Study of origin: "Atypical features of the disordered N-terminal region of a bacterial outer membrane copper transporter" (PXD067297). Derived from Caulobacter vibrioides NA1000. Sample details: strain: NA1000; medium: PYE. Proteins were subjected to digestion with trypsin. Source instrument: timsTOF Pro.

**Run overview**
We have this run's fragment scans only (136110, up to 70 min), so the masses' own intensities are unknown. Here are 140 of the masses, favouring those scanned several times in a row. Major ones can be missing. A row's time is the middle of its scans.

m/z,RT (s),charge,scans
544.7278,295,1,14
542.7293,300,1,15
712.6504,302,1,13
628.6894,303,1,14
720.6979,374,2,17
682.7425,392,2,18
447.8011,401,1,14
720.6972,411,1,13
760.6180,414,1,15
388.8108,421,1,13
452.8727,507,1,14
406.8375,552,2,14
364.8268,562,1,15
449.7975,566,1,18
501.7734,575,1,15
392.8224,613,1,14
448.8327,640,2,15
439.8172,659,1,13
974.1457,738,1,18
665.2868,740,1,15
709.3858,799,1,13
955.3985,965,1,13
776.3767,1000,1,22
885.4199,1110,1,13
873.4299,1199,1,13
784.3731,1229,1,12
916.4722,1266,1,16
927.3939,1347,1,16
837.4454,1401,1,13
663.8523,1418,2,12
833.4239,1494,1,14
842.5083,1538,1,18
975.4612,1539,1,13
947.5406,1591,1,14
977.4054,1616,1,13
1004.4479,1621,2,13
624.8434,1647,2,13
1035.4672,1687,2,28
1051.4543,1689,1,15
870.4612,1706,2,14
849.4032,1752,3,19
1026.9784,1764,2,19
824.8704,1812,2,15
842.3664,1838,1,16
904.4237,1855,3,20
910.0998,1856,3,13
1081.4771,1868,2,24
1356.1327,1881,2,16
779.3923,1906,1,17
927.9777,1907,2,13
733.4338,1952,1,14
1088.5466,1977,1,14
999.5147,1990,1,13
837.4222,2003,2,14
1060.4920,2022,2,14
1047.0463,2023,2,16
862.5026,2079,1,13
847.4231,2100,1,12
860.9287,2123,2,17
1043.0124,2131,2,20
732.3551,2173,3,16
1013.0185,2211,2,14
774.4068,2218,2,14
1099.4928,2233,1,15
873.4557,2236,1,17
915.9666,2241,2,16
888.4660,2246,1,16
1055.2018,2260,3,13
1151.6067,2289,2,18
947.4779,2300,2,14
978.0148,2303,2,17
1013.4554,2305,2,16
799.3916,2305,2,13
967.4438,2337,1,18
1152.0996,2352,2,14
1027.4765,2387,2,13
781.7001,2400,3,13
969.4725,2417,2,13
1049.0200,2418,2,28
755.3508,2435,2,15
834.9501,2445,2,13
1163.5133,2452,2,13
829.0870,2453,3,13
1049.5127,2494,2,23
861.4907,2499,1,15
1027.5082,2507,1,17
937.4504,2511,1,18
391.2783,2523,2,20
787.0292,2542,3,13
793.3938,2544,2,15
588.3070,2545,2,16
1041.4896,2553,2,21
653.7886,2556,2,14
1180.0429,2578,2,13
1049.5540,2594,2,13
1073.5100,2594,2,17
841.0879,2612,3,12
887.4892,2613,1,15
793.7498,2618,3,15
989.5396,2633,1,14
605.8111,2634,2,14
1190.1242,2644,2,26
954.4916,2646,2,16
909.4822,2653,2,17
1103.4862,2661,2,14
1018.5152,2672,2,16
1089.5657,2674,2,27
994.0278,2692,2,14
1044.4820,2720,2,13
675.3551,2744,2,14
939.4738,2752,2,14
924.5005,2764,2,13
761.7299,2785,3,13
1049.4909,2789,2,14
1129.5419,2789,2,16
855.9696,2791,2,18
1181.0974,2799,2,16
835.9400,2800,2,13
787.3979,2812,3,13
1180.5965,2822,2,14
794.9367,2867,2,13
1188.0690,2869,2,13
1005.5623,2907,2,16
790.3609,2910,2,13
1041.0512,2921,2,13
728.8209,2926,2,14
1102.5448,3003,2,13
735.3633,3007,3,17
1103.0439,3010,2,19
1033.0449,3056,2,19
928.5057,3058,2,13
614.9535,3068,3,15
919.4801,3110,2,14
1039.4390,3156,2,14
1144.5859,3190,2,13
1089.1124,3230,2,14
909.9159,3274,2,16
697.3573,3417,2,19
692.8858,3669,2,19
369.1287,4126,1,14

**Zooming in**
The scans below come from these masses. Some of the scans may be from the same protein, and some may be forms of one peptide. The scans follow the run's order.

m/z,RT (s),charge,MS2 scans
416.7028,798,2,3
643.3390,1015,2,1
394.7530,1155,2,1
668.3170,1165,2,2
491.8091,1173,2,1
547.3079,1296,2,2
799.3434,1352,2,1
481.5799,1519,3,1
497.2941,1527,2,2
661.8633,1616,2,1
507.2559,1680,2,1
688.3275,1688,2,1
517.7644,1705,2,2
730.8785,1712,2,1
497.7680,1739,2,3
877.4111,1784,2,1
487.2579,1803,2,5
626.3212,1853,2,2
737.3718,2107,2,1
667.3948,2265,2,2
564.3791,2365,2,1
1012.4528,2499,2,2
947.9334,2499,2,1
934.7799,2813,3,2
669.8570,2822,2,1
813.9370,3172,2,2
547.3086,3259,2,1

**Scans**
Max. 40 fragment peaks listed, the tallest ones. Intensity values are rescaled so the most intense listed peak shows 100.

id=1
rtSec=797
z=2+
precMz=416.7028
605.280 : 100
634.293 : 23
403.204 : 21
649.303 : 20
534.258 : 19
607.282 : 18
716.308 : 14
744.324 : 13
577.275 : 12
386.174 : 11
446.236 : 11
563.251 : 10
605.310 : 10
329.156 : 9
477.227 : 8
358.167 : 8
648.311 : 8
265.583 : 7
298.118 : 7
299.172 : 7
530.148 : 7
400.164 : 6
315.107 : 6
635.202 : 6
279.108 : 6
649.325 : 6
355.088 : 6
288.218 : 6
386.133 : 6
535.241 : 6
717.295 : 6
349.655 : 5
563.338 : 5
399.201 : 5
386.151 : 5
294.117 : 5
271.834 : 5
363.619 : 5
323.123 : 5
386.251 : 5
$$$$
Identified fragments: y6 (605.28); y4 (403.20); y7-NH3 (716.31); y4-NH3 (386.17); y3-NH3 (329.16); b3 (299.17)
Peptide matches:
1) VQAMGGNR: 0.40

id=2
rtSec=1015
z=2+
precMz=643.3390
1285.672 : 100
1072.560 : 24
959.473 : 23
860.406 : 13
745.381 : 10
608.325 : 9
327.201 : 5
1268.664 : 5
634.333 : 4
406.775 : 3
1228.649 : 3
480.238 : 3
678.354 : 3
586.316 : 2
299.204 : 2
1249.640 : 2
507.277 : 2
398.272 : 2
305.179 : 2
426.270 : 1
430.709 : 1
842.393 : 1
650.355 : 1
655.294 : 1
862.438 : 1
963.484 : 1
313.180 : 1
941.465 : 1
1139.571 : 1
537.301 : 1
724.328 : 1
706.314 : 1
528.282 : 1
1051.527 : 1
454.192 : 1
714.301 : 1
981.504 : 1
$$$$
Identified fragments: precursor (1285.67); y10 (1072.56); y9 (959.47); y8 (860.41); y7 (745.38); y6 (608.33); b4 (327.20); precursor-H2O++ (634.33); y12 (1228.65); y9++ (480.24); b7 (678.35); y11++ (586.32); a4 (299.20); y5 (507.28); a5 (398.27); y3 (305.18); b5 (426.27); y8++ (430.71); y8-H2O (842.39); a7 (650.36); b9-H2O (862.44); b10-H2O (963.48); y9-H2O (941.47); b12 (1139.57); b10 (981.50)
Peptide matches:
1) GGVIVDHTTTSAK: 0.99

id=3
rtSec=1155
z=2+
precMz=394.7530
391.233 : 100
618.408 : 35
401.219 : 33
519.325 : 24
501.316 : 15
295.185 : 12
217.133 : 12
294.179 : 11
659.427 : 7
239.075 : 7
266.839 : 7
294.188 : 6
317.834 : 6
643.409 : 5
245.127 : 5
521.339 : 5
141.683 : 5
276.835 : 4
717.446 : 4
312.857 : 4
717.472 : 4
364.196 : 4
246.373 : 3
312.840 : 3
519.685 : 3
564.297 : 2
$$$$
Identified fragments: y3 (391.23); y5 (618.41); y4 (519.33); y4-H2O (501.32); internal-PF-CO (217.13); y2 (294.18); internal-PF (245.13); y6 (717.47)
Peptide matches:
1) AVVKPFK: 0.99

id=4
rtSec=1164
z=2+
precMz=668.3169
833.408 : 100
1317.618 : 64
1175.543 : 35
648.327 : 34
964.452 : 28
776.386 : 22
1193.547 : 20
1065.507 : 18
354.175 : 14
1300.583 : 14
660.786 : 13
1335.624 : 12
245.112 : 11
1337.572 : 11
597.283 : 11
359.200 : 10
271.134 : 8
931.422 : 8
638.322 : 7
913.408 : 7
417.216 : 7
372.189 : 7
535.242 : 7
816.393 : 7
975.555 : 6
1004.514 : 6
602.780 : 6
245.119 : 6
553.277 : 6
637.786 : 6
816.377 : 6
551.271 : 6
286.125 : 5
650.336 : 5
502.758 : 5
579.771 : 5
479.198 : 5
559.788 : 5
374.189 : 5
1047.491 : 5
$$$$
Identified fragments: y8 (833.41); y11-H2O (1175.54); y6 (648.33); y9 (964.45); y7 (776.39); y11 (1193.55); y10 (1065.51); b4-H2O (354.18); precursor (1335.62); y11++ (597.28); y8++ (417.22); b4 (372.19); y5 (535.24); y8-NH3 (816.38); y10-H2O (1047.49)
Peptide matches:
1) AAQTMGQIDASSR: 0.99

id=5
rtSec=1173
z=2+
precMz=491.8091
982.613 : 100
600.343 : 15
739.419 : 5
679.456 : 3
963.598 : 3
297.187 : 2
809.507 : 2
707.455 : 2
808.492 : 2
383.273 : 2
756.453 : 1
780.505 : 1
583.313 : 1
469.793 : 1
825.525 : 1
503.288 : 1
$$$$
Identified fragments: precursor (982.61); y6 (600.34); y7-NH3 (739.42); a7 (679.46); b7 (707.46); b8 (808.49); b3 (383.27); y7 (756.45); a8 (780.51); y6-NH3 (583.31); y5 (503.29)
Peptide matches:
1) LLRPGAVTR: 0.99

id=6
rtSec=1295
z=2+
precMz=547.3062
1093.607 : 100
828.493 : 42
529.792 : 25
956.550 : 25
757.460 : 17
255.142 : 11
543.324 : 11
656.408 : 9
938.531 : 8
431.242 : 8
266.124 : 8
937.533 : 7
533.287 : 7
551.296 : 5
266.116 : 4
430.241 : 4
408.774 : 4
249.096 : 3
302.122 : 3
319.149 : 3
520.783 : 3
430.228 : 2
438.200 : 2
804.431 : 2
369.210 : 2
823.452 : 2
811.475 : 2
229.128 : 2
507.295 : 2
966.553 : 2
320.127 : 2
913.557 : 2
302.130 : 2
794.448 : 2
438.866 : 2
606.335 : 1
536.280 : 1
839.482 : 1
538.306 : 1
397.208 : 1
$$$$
Identified fragments: precursor (1093.61); y8 (828.49); y9 (956.55); y7 (757.46); y2-NH3 (255.14); y5 (543.32); y6 (656.41); b2 (266.12); b5-H2O (533.29); b5 (551.30); y4 (430.24); b2-NH3 (249.10); b3-H2O (319.15); b8-H2O (804.43); internal-LSAP (369.21); precursor-H2O++ (538.31)
Peptide matches:
1) HQATILSAPR: 0.99

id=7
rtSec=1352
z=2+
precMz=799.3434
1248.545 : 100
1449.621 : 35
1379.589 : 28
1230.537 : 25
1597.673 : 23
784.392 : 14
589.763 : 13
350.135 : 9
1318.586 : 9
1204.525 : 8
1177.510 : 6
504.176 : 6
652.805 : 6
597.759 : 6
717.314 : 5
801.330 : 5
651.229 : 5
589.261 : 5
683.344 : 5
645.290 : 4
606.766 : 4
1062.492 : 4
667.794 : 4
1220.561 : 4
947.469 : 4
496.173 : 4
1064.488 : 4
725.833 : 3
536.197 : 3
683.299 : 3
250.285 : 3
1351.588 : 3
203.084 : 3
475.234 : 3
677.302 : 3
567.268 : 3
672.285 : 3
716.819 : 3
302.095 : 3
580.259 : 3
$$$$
Identified fragments: b12 (1248.55); b13 (1379.59); b12-H2O (1230.54); precursor (1597.67); b8 (784.39); y3 (350.14); b11 (1177.51); b14-NH3++ (717.31); y6 (651.23); b11++ (589.26); b7 (683.34); b10 (1062.49); b9 (947.47); y5 (536.20); a13 (1351.59); internal-AM (203.08); b14-H2O++ (716.82); b11-H2O++ (580.26)
Peptide matches:
1) SGRPSPTTYDDAMAE: 0.99

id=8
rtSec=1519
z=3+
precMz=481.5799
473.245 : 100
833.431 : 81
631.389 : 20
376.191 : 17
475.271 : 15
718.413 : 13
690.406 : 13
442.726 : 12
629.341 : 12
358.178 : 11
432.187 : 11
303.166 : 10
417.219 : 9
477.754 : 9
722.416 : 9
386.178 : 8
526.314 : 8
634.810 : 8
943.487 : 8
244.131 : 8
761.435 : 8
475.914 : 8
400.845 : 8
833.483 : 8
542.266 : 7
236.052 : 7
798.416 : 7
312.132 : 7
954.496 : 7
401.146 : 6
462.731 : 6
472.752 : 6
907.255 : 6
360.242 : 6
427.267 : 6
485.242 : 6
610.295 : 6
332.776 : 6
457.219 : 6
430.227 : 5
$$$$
Identified fragments: y5 (473.25); b7 (833.43); y4 (376.19); b6 (718.41); a6 (690.41); y4-H2O (358.18); b7++ (417.22); b12++ (634.81); precursor-NH3+++ (475.91); y6 (610.30)
Peptide matches:
1) GFRPLFDHPSGGR: 0.85

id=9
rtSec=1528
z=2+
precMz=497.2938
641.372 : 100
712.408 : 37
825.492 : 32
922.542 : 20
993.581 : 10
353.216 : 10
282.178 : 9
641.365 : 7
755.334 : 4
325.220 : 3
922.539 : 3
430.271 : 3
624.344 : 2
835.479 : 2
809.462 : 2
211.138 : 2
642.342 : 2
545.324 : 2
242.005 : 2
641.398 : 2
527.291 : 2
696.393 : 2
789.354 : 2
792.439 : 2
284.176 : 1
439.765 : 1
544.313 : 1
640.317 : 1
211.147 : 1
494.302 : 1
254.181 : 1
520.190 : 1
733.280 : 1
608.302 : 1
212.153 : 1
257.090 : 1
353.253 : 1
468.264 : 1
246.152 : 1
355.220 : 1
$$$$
Identified fragments: y6 (641.37); y7 (712.41); y8 (825.49); y9 (922.54); precursor (993.58); b4 (353.22); b3 (282.18); a4 (325.22); y4 (430.27); y6-NH3 (624.34); y5-NH3 (527.29); y5 (544.31); a3 (254.18); y2 (246.15)
Peptide matches:
1) APLAPNIAAR: 0.90
2) APLAPNLAAR: 0.10

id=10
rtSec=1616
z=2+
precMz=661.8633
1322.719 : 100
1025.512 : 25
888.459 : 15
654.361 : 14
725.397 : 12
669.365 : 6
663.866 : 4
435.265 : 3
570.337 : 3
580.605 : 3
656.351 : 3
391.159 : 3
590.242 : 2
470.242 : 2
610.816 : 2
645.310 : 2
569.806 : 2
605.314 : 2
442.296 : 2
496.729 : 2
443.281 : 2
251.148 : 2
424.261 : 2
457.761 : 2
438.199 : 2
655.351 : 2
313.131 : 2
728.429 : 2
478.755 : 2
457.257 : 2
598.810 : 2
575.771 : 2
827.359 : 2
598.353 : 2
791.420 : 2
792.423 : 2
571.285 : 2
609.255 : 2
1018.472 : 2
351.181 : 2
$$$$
Identified fragments: precursor (1322.72); y9 (1025.51); y8 (888.46); y6 (654.36); y7 (725.40); b6 (669.37); b4 (435.27); y10++ (569.81); y11++ (605.31)
Peptide matches:
1) LALHYAPDAPVR: 0.99

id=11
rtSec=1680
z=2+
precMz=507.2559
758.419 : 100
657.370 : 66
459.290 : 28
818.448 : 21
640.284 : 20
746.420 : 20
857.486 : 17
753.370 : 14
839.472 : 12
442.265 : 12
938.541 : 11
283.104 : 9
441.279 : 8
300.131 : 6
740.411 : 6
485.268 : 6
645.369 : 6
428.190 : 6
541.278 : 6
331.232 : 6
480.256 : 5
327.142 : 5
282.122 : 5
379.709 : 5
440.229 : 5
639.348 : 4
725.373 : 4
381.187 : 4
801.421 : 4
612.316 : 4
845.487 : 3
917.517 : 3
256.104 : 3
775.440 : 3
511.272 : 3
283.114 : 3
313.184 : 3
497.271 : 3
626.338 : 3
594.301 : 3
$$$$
Identified fragments: b6 (640.28); b7 (753.37); a7 (725.37)
Peptide matches:
1) THVAC(cam)ALLE: 0.45

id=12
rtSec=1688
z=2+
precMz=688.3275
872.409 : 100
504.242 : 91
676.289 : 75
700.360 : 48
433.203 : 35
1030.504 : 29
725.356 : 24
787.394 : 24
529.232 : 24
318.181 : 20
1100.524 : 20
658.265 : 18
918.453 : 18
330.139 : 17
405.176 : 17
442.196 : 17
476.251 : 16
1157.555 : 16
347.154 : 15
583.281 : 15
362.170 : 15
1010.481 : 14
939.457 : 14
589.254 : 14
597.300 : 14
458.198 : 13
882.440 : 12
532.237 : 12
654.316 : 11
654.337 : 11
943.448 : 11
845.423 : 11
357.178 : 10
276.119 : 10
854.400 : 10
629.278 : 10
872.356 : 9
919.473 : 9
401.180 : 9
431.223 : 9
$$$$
Identified fragments: y10 (872.41); b5 (504.24); y8 (676.29); b7 (700.36); b4 (433.20); b8 (787.39); b3 (318.18); b12 (1100.52); internal-SGGQ (330.14); a5 (476.25); b13 (1157.56); y4 (347.15); b6-H2O (583.28); internal-FVD (362.17); y7 (589.25); y6 (532.24); y11 (943.45); y3 (276.12); y10-H2O (854.40)
Peptide matches:
1) AFVDAPVSGGQAGAE: 0.99

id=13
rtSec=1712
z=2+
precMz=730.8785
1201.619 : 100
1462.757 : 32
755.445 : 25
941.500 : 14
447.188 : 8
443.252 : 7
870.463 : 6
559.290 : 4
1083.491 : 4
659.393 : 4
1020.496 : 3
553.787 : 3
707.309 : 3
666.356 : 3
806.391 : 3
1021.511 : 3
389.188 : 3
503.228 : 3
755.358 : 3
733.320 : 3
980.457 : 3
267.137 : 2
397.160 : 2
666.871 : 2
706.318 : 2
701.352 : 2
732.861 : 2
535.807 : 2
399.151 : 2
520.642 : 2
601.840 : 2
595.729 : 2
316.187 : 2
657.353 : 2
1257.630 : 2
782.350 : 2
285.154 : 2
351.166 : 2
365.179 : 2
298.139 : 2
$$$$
Identified fragments: y11 (1201.62); y7 (755.45); y9 (941.50); internal-PYAD (447.19); y8 (870.46); b4-NH3 (503.23); b6 (706.32)
Peptide matches:
1) MKPYADPGLDVVR: 0.90

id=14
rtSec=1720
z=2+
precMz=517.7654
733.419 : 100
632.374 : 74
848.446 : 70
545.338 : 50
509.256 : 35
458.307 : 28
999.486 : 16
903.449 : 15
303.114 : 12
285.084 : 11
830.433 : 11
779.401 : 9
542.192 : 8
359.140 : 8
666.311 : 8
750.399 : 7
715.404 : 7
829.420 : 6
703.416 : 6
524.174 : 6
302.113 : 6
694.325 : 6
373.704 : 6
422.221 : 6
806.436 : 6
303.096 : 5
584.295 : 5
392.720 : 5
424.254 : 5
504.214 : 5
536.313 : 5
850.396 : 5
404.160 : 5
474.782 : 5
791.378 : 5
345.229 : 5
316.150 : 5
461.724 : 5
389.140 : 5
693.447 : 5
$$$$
Identified fragments: y7 (733.42); y6 (632.37); y8 (848.45); y5 (545.34); precursor-NH3++ (509.26); y4 (458.31); y8-H2O (830.43); y7-H2O (715.40); b2 (302.11)
Peptide matches:
1) WDTSSLVAR: 0.99

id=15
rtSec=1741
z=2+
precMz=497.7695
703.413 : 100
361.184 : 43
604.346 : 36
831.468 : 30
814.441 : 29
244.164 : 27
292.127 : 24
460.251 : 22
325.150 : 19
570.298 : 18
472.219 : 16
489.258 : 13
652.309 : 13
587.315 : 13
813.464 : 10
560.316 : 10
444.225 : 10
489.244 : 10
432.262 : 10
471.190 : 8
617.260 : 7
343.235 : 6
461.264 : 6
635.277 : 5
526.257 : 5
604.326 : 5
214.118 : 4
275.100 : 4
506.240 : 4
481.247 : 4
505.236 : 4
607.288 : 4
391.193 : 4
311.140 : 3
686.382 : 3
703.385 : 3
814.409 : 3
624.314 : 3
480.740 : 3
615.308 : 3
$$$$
Identified fragments: y6 (703.41); internal-VNF (361.18); y5 (604.35); y7 (831.47); y7-NH3 (814.44); y2 (244.16); b2 (292.13); internal-VNFV (460.25); precursor-NH3++ (489.26); b5 (652.31); y5-NH3 (587.32); internal-QVNF (489.24); y3 (343.24); b5-NH3 (635.28); internal-VN (214.12); b2-NH3 (275.10); b4 (505.24); b3 (391.19); y6-NH3 (686.38); a5 (624.31)
Peptide matches:
1) YQVNFVPK: 0.99

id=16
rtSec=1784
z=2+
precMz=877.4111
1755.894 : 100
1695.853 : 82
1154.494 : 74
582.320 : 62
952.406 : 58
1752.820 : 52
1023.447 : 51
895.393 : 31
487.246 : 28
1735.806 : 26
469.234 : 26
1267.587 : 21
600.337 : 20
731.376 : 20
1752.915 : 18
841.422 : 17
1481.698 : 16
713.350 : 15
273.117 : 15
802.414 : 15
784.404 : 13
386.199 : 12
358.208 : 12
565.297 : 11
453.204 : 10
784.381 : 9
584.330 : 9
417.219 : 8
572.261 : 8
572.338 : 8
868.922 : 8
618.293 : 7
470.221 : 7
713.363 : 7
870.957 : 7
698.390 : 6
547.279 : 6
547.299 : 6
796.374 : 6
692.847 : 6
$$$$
Identified fragments: y11 (1154.49); b6-H2O (582.32); y9 (952.41); y10 (1023.45); y8 (895.39); b5 (487.25); b5-H2O (469.23); y12 (1267.59); b6 (600.34); b7 (731.38); b9-H2O (841.42); y14 (1481.70); b3 (273.12); b8 (802.41); b8-H2O (784.40); b4 (386.20); a4 (358.21); y3 (453.20); internal-TIMA (417.22); a6 (572.34); b5-NH3 (470.22); b7-H2O (713.36); y15-H2O++ (796.37)
Peptide matches:
1) SGQLTIMAGGDQAAYDR: 0.99

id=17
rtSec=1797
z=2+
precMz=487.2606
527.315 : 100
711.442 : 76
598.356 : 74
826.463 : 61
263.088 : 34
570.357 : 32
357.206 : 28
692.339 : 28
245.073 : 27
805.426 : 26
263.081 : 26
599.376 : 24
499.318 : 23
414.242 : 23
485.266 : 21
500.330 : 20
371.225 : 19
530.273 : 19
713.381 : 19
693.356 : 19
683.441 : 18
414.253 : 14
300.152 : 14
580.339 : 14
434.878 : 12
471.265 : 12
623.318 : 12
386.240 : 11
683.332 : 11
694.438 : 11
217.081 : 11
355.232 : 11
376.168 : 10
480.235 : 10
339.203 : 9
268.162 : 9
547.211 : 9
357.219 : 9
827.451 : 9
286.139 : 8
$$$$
Identified fragments: b5 (527.32); b7 (711.44); b6 (598.36); b8 (826.46); y2 (263.09); a6 (570.36); y2-H2O (245.07); b4 (414.24); a7 (683.44); b6-H2O (580.34); a4 (386.24); internal-LGIA (355.23); y3 (376.17); b3-H2O (339.20); b3 (357.22); internal-DLG (286.14)
Peptide matches:
1) KDLGIALDE: 0.99

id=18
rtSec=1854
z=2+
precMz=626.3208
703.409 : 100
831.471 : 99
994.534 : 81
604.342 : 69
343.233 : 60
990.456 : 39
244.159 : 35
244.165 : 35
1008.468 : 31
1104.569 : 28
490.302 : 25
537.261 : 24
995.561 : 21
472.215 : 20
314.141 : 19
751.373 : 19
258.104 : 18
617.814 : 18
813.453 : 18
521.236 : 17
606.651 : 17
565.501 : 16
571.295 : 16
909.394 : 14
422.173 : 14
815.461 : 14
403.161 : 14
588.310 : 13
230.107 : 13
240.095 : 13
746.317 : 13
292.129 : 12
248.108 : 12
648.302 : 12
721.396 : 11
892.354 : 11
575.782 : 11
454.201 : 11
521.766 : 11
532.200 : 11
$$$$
Compared with scan 15, this peptide measures about 257.10 Da heavier. The peaks in common include scan 15's y2, y3, y5, y6 and y7. Shifted by that mass: scan 15's b3 to 648.30 (b6 here), b5 to 909.39 (b8 here).
Identified fragments: y6 (703.41); y7 (831.47); y8 (994.53); y5 (604.34); y3 (343.23); b9-H2O (990.46); y2 (244.17); b9 (1008.47); y4 (490.30); b3 (258.10); precursor-NH3++ (617.81); b8 (909.39); b4-H2O (403.16); b3-H2O (240.10); internal-YQ (292.13); b6 (648.30); b5-NH3 (532.20)
Peptide matches:
1) GAEYQVNFVPK: 0.99

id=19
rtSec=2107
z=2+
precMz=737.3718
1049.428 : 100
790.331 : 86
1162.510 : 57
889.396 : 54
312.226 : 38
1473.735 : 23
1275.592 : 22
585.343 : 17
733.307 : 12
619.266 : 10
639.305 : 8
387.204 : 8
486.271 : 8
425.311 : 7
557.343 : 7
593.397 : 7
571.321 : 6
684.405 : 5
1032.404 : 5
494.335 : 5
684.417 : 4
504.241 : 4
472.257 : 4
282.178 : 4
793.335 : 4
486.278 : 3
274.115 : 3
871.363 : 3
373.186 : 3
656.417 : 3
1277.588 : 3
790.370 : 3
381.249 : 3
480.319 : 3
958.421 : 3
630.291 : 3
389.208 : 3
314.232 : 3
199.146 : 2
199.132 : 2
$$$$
Identified fragments: y9 (1049.43); y7 (790.33); y10 (1162.51); y8 (889.40); b3 (312.23); precursor (1473.74); y11 (1275.59); b5 (585.34); y6 (733.31); y5 (619.27); internal-LLC(cam) (387.20); internal-VLLC(cam) (486.27); b4 (425.31); a5 (557.34); y9-NH3 (1032.40); b6 (684.42); y4 (504.24); internal-LC(cam)V (373.19); a6 (656.42); y3 (389.21); b2 (199.15)
Peptide matches:
1) VVLLC(cam)VGNDDDVR: 0.99

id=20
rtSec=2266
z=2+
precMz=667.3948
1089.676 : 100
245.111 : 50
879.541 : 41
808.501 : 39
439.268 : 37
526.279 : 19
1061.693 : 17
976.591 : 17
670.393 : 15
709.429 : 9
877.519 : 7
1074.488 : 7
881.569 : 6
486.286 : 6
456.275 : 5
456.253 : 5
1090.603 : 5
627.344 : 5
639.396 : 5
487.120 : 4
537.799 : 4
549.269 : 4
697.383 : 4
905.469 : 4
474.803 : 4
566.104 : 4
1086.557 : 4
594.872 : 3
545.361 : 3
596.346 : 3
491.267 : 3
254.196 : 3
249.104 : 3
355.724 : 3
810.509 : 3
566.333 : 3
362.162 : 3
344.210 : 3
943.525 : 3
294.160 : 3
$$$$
Identified fragments: b11 (1089.68); y2 (245.11); b9 (879.54); b8 (808.50); y5 (526.28); b10 (976.59); b7 (709.43)
Peptide matches:
1) IRPSAIAVAPIPE: 0.75

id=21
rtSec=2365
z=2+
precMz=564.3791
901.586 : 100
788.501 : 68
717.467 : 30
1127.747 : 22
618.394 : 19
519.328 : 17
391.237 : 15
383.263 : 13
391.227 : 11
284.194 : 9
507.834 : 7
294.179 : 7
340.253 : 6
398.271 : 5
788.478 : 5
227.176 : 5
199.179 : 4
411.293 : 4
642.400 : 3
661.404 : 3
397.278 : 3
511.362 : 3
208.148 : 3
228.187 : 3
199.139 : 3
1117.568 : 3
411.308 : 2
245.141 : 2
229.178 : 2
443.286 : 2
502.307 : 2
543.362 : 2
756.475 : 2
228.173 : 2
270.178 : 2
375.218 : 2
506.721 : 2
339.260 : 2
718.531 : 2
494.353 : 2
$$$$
Relative to scan 3, this peptide measures about 339.25 Da heavier. The peaks in common include scan 3's y2, y3, y4, y5 and y6.
Identified fragments: y8 (901.59); y7 (788.50); y6 (717.47); precursor (1127.75); y5 (618.39); y4 (519.33); y3 (391.24); internal-IAVV (383.26); internal-IAV (284.19); y9++ (507.83); y2 (294.18); b3 (340.25); b2 (227.18); a2 (199.18); b4 (411.29); internal-IIAV (397.28); y4-NH3 (502.31); internal-AVV (270.18)
Peptide matches:
1) LIIAVVKPFK: 0.99

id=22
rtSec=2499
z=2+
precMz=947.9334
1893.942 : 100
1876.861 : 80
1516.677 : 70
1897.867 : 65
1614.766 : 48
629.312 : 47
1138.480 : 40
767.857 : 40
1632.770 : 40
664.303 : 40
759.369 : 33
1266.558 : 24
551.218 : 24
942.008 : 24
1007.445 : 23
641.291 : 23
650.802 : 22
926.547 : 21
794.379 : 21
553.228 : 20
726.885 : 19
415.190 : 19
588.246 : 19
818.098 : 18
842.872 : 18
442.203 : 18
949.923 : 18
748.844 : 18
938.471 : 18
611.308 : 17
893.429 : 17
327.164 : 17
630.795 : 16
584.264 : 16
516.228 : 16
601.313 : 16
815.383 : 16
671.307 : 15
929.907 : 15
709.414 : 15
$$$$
Identified fragments: b6 (629.31); y9 (1138.48); y5 (664.30); y6-H2O (759.37); y10 (1266.56); y4 (551.22); y8 (1007.45); b6-H2O (611.31); b5 (516.23); a6 (601.31)
Peptide matches:
1) LEGDTLQMDDLITDC(cam)R: 0.90

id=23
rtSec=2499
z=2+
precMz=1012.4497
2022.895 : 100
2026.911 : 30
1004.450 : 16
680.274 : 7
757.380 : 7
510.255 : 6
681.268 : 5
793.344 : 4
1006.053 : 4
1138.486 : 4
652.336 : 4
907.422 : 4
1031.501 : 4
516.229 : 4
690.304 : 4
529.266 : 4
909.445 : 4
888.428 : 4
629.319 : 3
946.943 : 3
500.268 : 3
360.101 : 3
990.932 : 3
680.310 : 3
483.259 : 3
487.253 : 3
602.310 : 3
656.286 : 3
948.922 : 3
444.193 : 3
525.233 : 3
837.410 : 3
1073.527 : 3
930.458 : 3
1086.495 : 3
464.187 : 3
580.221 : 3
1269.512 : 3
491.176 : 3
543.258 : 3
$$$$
Compared with scan 22, the neutral mass is about 129.03 Da heavier. Shared peaks include scan 22's b5 and b6. Shifted by that mass: that scan's y5 to 793.34 (y6 here).
Identified fragments: y8-NH3 (1004.45); y5 (680.27); b7 (757.38); y6 (793.34); b5 (516.23); b8 (888.43); b6 (629.32); y3 (464.19)
Peptide matches:
1) LEGDTLQMDDLITDC(cam)RE: 0.90

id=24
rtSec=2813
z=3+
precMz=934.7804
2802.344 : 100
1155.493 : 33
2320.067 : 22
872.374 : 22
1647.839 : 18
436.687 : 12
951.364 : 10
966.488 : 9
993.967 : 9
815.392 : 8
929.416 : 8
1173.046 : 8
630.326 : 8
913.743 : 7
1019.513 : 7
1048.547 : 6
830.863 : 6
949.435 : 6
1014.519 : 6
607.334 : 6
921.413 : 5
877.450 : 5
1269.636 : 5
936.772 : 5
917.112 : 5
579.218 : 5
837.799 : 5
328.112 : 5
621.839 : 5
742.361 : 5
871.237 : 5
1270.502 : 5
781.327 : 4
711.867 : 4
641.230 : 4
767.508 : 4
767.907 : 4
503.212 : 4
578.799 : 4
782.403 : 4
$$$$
Identified fragments: y11 (1155.49); y8 (872.37); b17 (1647.84); y8++ (436.69); b24++ (1173.05); y16++ (830.86); b21++ (1014.52); internal-DPD (328.11); y12 (1270.50); y15++ (781.33)
Peptide matches:
1) AGGLSVDAFKPVVSGFDPDAPDDSDPAR: 0.90

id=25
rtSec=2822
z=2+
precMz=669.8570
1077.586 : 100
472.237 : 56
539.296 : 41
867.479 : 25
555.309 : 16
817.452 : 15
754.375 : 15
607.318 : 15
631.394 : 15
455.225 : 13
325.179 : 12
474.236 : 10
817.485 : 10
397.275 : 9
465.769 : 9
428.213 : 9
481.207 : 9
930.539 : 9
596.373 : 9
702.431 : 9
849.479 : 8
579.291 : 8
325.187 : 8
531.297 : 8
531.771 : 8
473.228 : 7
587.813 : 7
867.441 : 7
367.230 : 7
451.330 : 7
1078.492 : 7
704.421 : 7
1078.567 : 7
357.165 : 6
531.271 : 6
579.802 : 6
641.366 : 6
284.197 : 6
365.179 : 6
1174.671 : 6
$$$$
Identified fragments: y10 (1077.59); y10++ (539.30); y7 (754.38); b4-NH3 (455.23); internal-NPL (325.19); b10-NH3++ M+1 (531.77); b11-NH3++ (587.81); y8 (867.44); b10 (1078.57); b10-NH3++ (531.27)
Peptide matches:
1) FNPLIAHVADLE: 0.70

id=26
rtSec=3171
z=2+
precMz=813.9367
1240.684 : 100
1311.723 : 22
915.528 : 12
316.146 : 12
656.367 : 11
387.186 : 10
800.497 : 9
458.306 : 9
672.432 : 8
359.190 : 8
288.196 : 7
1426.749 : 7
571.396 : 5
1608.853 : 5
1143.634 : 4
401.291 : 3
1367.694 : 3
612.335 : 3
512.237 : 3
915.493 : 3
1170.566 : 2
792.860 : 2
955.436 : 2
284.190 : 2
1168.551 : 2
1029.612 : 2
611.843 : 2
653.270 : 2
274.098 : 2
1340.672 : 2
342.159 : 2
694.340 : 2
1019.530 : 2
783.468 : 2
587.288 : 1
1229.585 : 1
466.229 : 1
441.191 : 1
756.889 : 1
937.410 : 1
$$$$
Identified fragments: y11 (1240.68); y12 (1311.72); y8 (915.53); b3 (316.15); y12++ (656.37); b4 (387.19); y7 (800.50); y4 (458.31); y6 (672.43); a4 (359.19); y13 (1426.75); y5 (571.40); y10 (1143.63); y3 (401.29); y11-NH3++ (612.34); b9 (955.44); y11-H2O++ (611.84); b7-H2O (694.34); y7-NH3 (783.47); b5-H2O (466.23); b9-H2O (937.41)
Peptide matches:
1) SLDAPDLDQTLGLLR: 0.99

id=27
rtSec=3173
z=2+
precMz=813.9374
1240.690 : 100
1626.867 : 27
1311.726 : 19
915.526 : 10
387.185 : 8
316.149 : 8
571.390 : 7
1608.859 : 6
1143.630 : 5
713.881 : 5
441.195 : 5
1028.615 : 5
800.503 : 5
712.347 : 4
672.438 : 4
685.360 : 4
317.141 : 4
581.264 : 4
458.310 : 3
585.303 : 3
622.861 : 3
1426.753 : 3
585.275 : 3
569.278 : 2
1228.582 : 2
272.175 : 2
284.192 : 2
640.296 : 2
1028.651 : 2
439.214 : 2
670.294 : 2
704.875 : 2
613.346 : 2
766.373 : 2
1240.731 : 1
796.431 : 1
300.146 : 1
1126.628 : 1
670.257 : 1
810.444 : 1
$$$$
The same precursor as scan 26 and at about the same time. Recurring here: scan 26's y5, y6, y7, y8, y10, y11, y12 and y13.
Identified fragments: y11 (1240.69); precursor (1626.87); y12 (1311.73); y8 (915.53); b4 (387.19); b3 (316.15); y5 (571.39); y10 (1143.63); y13++ (713.88); internal-PDLD (441.20); y9 (1028.62); y7 (800.50); b7 (712.35); y6 (672.44); b6-H2O (581.26); y4 (458.31); y13 (1426.75); y13-H2O++ (704.88); y10-NH3 (1126.63)
Peptide matches:
1) SLDAPDLDQTLGLLR: 0.99

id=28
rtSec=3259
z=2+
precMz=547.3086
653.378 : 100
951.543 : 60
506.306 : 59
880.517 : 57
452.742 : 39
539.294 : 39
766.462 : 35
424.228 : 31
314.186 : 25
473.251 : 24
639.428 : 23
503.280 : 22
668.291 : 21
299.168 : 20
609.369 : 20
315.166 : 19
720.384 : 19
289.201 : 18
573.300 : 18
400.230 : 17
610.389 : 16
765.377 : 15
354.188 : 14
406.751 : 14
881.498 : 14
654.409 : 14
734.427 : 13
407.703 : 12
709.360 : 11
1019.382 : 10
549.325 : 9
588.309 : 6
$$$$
Identified fragments: y5 (653.38); y8 (951.54); y4 (506.31); y7 (880.52); y6 (766.46); y9-NH3++ (503.28); b6 (588.31)
Peptide matches:
1) AAANLFAFLR: 0.99

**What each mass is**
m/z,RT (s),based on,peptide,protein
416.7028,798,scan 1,VQAMGGNR (only a guess),"3-hydroxyisobutyrate dehydrogenase (A0A0H3C9X7), if the peptide is right"
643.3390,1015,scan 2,GGVIVDHTTTSAK,3-hydroxyisobutyrate dehydrogenase (A0A0H3C9X7)
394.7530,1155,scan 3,AVVKPFK,glnK
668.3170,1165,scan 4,AAQTMGQIDASSR,Methyl-accepting chemotaxis protein (A0A0H3CDH1)
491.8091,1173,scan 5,LLRPGAVTR,Threonylcarbamoyl-AMP synthase (A0A0H3CDG1)
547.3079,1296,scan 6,HQATILSAPR,bioD
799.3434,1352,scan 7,SGRPSPTTYDDAMAE,Threonylcarbamoyl-AMP synthase (A0A0H3CDG1)
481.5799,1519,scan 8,GFRPLFDHPSGGR,Glyoxalase family protein (A0A0H3C5B2)
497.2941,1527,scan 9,APLAPNIAAR,bioD
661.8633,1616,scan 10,LALHYAPDAPVR,Threonylcarbamoyl-AMP synthase (A0A0H3CDG1)
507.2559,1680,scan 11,THVAC(cam)ALLE (only a guess),"bioD, if the peptide is right"
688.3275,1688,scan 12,AFVDAPVSGGQAGAE,3-hydroxyisobutyrate dehydrogenase (A0A0H3C9X7)
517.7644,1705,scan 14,WDTSSLVAR,3-hydroxyisobutyrate dehydrogenase (A0A0H3C9X7)
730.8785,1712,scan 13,MKPYADPGLDVVR,Methyl-accepting chemotaxis protein (A0A0H3CDH1)
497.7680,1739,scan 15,YQVNFVPK,glnK
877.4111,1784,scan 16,SGQLTIMAGGDQAAYDR,3-hydroxyisobutyrate dehydrogenase (A0A0H3C9X7)
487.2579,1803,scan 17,KDLGIALDE,3-hydroxyisobutyrate dehydrogenase (A0A0H3C9X7)
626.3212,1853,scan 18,GAEYQVNFVPK,glnK
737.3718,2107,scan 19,VVLLC(cam)VGNDDDVR,3-hydroxyisobutyrate dehydrogenase (A0A0H3C9X7)
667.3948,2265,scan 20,IRPSAIAVAPIPE (uncertain),"Threonylcarbamoyl-AMP synthase (A0A0H3CDG1), if the peptide is right"
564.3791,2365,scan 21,LIIAVVKPFK,glnK
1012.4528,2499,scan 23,LEGDTLQMDDLITDC(cam)RE,bioD
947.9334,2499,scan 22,LEGDTLQMDDLITDC(cam)R,bioD
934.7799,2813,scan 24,AGGLSVDAFKPVVSGFDPDAPDDSDPAR,bioD
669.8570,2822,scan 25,FNPLIAHVADLE (uncertain),"Threonylcarbamoyl-AMP synthase (A0A0H3CDG1), if the peptide is right"
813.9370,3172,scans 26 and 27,SLDAPDLDQTLGLLR,bioD
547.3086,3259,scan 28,AAANLFAFLR,Threonylcarbamoyl-AMP synthase (A0A0H3CDG1)

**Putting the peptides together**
- Scans 2, 12, 14, 16, 17 and 19: 6 peptides of 3-hydroxyisobutyrate dehydrogenase (CCNA_01645, A0A0H3C9X7). These scans cover residues 60-72, 85-97, 112-143, 236-244 and 273-281 of its 286 residues. Scan 1 may belong here too.
- Scans 3, 15, 18 and 21: 4 peptides of Nitrogen regulatory protein P-II (glnK, A0A0H3C7U8). These scans cover residues 3-12 and 48-58 of its 112 residues.
- Scans 4 and 13: 2 peptides of Methyl-accepting chemotaxis protein (CCNA_02935, A0A0H3CDH1). These scans cover residues 256-268 and 558-570 of its 737 residues.
- Scans 5, 7, 10 and 28: 4 peptides of Threonylcarbamoyl-AMP synthase (CCNA_03501, A0A0H3CDG1). These scans cover residues 155-169, 201-209, 233-244 and 280-289 of its 325 residues. Scans 20 and 25 may belong here too.
- Scans 6, 9, 22, 23, 24, 26 and 27: 6 peptides of ATP-dependent dethiobiotin synthetase BioD (bioD, B8GVE1). These scans cover residues 28-55, 76-102, 177-191 and 195-204 of its 219 residues. Scan 11 may belong here too.